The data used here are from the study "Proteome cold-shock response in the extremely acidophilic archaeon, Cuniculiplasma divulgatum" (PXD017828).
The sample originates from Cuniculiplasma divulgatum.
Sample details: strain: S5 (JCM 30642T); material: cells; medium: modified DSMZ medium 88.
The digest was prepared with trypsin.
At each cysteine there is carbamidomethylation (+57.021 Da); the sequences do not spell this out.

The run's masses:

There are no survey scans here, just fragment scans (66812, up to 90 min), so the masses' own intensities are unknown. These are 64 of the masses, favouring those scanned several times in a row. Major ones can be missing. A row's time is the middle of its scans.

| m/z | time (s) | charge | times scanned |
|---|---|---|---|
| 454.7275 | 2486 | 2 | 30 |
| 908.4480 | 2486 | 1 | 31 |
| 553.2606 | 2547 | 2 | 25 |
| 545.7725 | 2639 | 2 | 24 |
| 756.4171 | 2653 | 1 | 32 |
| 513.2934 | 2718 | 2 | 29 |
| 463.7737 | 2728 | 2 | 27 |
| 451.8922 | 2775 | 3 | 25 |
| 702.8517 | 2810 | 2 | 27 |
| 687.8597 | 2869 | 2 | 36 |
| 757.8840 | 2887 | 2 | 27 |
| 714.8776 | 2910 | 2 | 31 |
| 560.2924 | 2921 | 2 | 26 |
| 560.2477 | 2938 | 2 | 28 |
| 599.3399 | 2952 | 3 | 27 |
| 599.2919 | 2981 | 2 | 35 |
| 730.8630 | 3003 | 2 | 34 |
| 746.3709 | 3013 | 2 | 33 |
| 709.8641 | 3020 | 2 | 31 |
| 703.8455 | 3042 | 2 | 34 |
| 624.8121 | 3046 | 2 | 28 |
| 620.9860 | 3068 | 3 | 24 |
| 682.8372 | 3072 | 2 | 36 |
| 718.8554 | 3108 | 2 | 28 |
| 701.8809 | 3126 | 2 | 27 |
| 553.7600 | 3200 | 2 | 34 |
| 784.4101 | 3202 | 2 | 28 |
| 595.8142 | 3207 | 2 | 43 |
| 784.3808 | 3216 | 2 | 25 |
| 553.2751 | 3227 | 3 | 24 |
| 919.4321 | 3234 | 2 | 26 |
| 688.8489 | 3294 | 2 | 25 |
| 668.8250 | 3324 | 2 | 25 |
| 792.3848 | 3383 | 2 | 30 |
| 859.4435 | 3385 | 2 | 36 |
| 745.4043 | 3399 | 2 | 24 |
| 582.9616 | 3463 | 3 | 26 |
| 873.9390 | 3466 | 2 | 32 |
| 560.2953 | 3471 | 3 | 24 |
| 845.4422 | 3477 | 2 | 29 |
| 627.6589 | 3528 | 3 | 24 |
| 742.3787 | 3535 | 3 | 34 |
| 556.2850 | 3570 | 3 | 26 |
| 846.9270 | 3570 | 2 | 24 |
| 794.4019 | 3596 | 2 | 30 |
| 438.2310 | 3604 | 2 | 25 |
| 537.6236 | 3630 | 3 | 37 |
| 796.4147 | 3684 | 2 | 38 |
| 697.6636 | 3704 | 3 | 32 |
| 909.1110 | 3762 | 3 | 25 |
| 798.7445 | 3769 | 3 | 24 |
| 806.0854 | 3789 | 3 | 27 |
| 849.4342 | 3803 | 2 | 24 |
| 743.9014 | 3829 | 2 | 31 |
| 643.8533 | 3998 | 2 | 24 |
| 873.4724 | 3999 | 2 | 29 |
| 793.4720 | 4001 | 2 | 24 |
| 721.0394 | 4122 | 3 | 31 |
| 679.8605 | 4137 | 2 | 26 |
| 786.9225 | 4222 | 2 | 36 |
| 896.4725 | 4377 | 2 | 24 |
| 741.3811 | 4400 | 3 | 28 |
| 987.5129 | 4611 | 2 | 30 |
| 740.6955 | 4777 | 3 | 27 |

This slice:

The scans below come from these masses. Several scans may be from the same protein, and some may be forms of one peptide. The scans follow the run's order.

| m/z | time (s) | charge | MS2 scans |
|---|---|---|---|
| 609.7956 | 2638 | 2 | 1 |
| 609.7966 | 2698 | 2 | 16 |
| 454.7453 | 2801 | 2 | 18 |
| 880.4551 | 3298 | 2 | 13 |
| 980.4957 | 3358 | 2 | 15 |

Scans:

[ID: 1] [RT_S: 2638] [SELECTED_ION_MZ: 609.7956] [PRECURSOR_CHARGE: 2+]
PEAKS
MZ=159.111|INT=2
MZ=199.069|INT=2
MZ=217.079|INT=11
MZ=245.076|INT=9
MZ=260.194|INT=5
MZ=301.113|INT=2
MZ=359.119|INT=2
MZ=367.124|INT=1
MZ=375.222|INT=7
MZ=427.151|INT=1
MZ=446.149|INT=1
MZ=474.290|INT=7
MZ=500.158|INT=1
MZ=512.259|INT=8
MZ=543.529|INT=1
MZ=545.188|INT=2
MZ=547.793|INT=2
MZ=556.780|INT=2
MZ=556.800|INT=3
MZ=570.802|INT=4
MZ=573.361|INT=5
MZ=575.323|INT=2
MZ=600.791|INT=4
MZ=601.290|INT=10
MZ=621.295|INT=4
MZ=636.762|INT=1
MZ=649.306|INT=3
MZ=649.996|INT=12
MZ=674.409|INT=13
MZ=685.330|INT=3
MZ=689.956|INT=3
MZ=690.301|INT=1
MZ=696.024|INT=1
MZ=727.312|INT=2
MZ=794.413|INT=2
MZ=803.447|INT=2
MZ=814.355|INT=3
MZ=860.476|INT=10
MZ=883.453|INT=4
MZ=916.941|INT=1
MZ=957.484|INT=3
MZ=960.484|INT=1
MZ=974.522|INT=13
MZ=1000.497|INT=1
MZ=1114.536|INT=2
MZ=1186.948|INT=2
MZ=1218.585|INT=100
Top candidate: DENGETVVDLK
Assignment confidence: 99%
Alternatives: none in contention
Source protein: 50S ribosomal protein L15 (CPM_1547, A0A1N5VXA4)
Annotation: 217.079 is a2, 245.076 is b2, 260.194 is y2, 301.113 is ENG internal, 359.119 is b3, 375.222 is y3, 474.290 is y4, 545.188 is b5, 573.361 is y5, 600.791 is precursor-H2O^2, 601.290 is precursor-NH3^2, 674.409 is y6, 803.447 is y7, 860.476 is y8, 957.484 is y9-NH3, 974.522 is y9, 1218.585 is precursor

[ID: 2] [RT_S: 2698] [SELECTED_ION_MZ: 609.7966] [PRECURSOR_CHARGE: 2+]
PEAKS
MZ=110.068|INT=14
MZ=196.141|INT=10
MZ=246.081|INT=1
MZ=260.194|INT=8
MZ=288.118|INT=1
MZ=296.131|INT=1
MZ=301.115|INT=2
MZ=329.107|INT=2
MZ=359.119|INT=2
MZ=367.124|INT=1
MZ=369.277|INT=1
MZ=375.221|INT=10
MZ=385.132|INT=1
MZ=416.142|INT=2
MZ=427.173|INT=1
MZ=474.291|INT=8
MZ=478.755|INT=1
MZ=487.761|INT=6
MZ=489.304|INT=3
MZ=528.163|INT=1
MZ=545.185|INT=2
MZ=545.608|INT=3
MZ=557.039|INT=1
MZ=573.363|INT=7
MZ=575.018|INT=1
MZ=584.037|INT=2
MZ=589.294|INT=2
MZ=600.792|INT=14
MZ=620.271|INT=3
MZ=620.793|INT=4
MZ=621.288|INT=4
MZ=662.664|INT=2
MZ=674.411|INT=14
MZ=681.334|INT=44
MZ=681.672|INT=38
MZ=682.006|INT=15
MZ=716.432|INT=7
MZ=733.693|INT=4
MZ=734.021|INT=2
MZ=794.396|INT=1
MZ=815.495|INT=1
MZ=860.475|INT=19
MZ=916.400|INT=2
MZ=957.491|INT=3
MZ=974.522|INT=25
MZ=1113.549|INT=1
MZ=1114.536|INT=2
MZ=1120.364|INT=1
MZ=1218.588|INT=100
Same precursor as scan 1. Recurring here: scan 1's b5, y2, y3, y4, y5, y6, y8 and y9.
Top candidate: DENGETVVDLK
Assignment confidence: 99%
Alternatives: none in contention
Source protein: 50S ribosomal protein L15 (CPM_1547, A0A1N5VXA4)
Annotation: 260.194 is y2, 288.118 is GET internal, 301.115 is ENG internal, 359.119 is b3, 375.221 is y3, 416.142 is b4, 474.291 is y4, 478.755 is y9-H2O^2, 487.761 is y9^2, 528.163 is b5-NH3, 545.185 is b5, 573.363 is y5, 600.792 is precursor-H2O^2, 674.411 is y6, 860.475 is y8, 957.491 is y9-NH3, 974.522 is y9, 1218.588 is precursor

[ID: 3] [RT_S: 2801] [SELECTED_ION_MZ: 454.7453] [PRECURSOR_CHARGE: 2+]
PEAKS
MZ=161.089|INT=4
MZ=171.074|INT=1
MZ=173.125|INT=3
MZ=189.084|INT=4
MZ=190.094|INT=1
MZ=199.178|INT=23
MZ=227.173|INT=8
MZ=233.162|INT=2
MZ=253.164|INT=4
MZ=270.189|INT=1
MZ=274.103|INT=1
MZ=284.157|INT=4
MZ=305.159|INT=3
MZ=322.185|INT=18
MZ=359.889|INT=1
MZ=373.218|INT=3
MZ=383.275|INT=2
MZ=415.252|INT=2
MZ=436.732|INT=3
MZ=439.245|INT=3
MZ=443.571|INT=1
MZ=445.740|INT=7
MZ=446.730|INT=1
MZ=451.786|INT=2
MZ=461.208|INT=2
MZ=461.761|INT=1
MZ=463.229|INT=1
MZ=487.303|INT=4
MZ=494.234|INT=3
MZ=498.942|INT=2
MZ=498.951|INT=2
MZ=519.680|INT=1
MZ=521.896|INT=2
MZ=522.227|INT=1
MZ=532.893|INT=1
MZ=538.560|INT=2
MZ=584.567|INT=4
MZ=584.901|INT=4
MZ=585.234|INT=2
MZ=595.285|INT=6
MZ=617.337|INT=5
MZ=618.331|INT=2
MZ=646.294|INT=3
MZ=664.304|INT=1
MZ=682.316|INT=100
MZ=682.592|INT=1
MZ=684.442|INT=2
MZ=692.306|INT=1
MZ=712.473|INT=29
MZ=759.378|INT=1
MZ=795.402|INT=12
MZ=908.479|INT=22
Top candidate: LLSTGDFR
Assignment confidence: 99%
Alternatives: none in contention
Source protein: 50S ribosomal protein L15 (CPM_1547, A0A1N5VXA4)
Annotation: 171.074 is ST-H2O internal, 189.084 is ST internal, 199.178 is a2, 227.173 is b2, 274.103 is TGD internal, 305.159 is y2-NH3, 322.185 is y2, 415.252 is b4, 445.740 is precursor-H2O^2, 494.234 is y4, 595.285 is y5, 664.304 is y6-H2O, 682.316 is y6, 795.402 is y7, 908.479 is precursor

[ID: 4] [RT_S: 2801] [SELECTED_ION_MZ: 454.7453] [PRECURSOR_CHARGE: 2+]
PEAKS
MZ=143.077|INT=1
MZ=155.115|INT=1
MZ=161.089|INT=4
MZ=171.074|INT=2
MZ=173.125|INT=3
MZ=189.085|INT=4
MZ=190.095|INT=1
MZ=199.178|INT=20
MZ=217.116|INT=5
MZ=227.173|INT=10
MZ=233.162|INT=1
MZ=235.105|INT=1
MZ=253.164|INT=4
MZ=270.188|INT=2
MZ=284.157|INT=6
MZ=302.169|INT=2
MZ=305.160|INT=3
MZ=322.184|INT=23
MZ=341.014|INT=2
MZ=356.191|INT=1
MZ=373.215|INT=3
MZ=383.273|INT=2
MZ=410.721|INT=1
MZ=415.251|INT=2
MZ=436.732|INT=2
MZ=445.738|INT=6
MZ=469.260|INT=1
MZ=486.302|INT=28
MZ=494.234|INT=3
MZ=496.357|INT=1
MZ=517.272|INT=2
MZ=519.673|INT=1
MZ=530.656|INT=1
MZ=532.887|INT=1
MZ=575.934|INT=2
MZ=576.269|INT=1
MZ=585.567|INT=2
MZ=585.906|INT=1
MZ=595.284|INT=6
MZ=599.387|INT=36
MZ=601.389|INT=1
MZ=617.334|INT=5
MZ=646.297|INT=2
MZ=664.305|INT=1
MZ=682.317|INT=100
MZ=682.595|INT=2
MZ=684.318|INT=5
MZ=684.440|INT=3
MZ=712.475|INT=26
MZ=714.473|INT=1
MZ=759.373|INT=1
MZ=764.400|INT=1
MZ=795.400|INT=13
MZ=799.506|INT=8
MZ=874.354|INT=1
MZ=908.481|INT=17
Same precursor as scan 3 and at about the same time. The peaks in common include scan 3's b2, b4, y2, y4, y5, y6 and y7.
Top candidate: LLSTGDFR
Assignment confidence: 99%
Alternatives: none in contention
Source protein: 50S ribosomal protein L15 (CPM_1547, A0A1N5VXA4)
Annotation: 171.074 is ST-H2O internal, 189.085 is ST internal, 199.178 is a2, 227.173 is b2, 284.157 is LST-H2O internal, 302.169 is LST internal, 305.160 is y2-NH3, 322.184 is y2, 415.251 is b4, 445.738 is precursor-H2O^2, 494.234 is y4, 595.284 is y5, 664.305 is y6-H2O, 682.317 is y6, 795.400 is y7, 908.481 is precursor

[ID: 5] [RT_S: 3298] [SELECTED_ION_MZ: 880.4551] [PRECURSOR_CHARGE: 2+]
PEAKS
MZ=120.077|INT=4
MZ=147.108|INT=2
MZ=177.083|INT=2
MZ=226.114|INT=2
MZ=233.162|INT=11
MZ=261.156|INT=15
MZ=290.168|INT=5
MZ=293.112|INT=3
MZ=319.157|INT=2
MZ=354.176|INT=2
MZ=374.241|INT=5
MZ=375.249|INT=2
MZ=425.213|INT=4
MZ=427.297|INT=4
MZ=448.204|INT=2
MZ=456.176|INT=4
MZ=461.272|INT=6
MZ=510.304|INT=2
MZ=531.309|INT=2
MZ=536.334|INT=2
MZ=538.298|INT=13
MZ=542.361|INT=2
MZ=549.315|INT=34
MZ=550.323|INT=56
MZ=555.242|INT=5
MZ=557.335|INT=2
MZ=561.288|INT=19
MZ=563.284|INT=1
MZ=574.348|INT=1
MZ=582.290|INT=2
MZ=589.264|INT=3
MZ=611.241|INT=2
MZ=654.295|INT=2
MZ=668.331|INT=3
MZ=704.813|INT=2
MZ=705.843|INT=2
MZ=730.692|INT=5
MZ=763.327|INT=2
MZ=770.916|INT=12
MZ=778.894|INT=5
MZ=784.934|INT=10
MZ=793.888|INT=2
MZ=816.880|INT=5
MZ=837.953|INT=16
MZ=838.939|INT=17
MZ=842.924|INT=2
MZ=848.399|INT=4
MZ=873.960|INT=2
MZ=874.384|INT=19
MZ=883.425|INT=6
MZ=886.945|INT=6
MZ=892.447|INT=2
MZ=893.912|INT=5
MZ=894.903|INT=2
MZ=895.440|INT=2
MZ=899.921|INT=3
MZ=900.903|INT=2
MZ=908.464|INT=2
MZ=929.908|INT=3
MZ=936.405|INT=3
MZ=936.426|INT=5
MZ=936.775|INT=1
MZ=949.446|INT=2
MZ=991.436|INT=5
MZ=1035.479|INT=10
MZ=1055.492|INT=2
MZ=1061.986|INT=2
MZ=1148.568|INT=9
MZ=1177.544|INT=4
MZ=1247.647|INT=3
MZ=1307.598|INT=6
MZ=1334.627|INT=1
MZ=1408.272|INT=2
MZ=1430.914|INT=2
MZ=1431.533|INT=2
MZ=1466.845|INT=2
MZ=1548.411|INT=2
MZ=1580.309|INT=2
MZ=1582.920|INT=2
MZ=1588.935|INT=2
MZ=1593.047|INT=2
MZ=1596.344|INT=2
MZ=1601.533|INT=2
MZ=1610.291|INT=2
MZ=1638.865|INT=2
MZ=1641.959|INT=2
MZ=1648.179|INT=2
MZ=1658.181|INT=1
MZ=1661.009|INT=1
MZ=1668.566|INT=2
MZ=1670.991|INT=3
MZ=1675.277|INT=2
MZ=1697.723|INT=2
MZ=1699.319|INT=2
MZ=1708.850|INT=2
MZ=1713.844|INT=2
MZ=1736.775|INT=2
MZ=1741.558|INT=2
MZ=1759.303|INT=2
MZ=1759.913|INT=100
Top candidate: LIVTGVSVEVDEQTDR
Assignment confidence: 90%
Alternatives: none in contention
Source protein: 50S ribosomal protein L15 (CPM_1547, A0A1N5VXA4)
Annotation: 427.297 is b4, 589.264 is y10^2, 763.327 is y6, 991.436 is y8, 1177.544 is y10, 1759.913 is precursor

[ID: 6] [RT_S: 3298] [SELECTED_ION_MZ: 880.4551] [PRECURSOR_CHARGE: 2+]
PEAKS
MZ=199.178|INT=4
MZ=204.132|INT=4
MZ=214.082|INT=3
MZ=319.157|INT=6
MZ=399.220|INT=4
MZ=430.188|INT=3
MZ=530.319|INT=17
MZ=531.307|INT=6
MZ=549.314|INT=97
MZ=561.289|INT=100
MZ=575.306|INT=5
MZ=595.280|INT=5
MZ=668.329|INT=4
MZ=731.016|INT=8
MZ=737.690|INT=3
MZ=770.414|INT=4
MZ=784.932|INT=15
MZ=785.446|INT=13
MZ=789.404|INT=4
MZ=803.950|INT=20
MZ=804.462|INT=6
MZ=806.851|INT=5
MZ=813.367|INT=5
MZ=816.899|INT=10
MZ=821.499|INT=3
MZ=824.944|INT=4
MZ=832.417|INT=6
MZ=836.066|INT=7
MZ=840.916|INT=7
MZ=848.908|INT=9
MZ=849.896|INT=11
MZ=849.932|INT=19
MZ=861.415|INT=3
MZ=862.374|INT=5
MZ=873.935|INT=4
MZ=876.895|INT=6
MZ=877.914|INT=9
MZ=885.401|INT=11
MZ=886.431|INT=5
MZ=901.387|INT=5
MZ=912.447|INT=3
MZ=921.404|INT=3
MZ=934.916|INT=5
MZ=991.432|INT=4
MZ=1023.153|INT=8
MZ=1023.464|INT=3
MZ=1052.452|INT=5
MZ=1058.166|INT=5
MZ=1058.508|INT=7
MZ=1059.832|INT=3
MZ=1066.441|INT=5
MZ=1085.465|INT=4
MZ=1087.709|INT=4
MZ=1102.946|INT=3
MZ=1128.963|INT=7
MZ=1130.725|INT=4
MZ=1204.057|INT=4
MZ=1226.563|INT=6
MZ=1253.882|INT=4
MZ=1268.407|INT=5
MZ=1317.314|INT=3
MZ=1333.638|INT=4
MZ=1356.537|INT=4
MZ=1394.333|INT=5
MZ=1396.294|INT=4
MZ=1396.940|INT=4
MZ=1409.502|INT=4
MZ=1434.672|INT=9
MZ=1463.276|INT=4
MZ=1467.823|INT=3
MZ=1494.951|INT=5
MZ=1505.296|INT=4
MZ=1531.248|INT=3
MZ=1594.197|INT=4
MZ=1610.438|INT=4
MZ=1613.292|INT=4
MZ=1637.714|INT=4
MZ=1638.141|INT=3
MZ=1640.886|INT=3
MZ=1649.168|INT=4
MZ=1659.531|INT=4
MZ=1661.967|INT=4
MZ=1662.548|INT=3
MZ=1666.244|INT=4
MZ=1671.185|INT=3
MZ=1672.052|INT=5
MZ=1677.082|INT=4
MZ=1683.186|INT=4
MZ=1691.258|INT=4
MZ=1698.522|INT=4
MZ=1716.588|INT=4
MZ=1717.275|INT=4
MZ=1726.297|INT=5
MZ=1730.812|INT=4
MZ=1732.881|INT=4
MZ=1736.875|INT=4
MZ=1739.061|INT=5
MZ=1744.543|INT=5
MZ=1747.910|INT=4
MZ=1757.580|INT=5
Top candidate: LIVTGVSVEVDEQTDR
Assignment confidence: 90%
Alternatives: none in contention
Source protein: 50S ribosomal protein L15 (CPM_1547, A0A1N5VXA4)
Annotation: 199.178 is a2, 862.374 is y7, 991.432 is y8, 1333.638 is y12, 1434.672 is y13

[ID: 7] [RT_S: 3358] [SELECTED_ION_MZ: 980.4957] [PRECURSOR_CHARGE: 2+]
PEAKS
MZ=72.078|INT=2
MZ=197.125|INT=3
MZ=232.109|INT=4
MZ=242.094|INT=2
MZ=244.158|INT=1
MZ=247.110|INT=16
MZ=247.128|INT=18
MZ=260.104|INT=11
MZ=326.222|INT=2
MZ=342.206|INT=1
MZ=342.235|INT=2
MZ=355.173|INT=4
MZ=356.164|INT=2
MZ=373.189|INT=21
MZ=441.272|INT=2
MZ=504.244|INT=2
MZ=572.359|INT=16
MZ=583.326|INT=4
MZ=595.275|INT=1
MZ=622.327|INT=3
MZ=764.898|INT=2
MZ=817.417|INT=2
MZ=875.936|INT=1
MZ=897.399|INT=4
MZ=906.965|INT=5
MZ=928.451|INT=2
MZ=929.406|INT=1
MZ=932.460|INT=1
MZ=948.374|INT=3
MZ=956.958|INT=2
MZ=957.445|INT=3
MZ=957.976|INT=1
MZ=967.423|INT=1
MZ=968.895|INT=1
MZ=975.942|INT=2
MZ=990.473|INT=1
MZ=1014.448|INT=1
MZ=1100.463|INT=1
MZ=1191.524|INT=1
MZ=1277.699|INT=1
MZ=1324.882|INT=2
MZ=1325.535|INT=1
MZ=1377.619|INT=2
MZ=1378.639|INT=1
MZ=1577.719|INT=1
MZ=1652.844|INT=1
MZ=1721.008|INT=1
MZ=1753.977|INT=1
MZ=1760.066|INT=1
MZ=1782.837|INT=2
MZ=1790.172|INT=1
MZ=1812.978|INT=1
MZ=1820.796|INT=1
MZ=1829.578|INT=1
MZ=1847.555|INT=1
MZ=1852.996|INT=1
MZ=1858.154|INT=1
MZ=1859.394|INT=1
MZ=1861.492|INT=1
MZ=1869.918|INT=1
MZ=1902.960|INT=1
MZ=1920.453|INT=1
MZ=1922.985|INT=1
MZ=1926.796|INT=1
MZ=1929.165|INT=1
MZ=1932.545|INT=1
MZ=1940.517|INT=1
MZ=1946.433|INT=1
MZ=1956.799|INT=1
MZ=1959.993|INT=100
Top candidate: LIVTGVSVEVDEQTDRAE
Assignment confidence: 60%
Alternatives: none in contention
Source protein: 50S ribosomal protein L15 (CPM_1547, A0A1N5VXA4), if the peptide is right
Annotation: 906.965 is b17^2, 1191.524 is y10, 1377.619 is y12, 1959.993 is precursor

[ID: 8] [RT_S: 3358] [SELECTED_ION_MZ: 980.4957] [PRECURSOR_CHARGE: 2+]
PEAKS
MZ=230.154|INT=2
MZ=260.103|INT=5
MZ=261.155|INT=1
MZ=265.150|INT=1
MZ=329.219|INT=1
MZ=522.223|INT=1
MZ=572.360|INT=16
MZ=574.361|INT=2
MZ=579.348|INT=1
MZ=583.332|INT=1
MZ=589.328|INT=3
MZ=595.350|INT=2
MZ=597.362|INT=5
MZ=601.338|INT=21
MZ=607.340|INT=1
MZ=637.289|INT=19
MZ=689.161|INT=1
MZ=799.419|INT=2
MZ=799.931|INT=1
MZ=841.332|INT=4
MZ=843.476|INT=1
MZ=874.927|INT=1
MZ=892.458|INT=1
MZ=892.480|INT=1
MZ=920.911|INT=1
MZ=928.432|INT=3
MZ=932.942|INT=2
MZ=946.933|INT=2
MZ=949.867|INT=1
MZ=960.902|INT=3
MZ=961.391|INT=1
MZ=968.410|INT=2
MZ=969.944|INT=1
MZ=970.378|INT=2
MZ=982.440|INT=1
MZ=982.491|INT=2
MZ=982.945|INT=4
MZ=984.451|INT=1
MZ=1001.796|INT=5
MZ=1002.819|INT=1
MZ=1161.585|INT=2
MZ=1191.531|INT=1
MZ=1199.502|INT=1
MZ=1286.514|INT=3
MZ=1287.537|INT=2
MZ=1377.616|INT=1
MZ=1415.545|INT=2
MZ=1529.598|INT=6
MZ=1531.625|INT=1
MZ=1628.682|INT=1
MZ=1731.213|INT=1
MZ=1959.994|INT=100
Top candidate: LIVTGVSVEVDEQTDRAE
Assignment confidence: 60%
Alternatives: none in contention
Source protein: 50S ribosomal protein L15 (CPM_1547, A0A1N5VXA4), if the peptide is right
Annotation: 637.289 is y11-NH3^2, 1191.531 is y10, 1377.616 is y12, 1959.994 is precursor

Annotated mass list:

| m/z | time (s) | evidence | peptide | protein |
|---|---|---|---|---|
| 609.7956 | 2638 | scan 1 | DENGETVVDLK | 50S ribosomal protein L15 (A0A1N5VXA4) |
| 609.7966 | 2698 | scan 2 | DENGETVVDLK | 50S ribosomal protein L15 (A0A1N5VXA4) |
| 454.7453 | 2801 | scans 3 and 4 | LLSTGDFR | 50S ribosomal protein L15 (A0A1N5VXA4) |
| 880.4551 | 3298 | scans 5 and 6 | LIVTGVSVEVDEQTDR | 50S ribosomal protein L15 (A0A1N5VXA4) |
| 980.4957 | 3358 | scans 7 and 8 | LIVTGVSVEVDEQTDRAE (uncertain) | 50S ribosomal protein L15 (A0A1N5VXA4), if the peptide is right |

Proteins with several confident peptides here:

- Scans 1, 2, 3, 4, 5 and 6: 3 peptides of 50S ribosomal protein L15 (CPM_1547, A0A1N5VXA4). These scans cover residues 88-98, 105-112 and 130-145 of its 147 residues. Scans 7 and 8 may belong here too.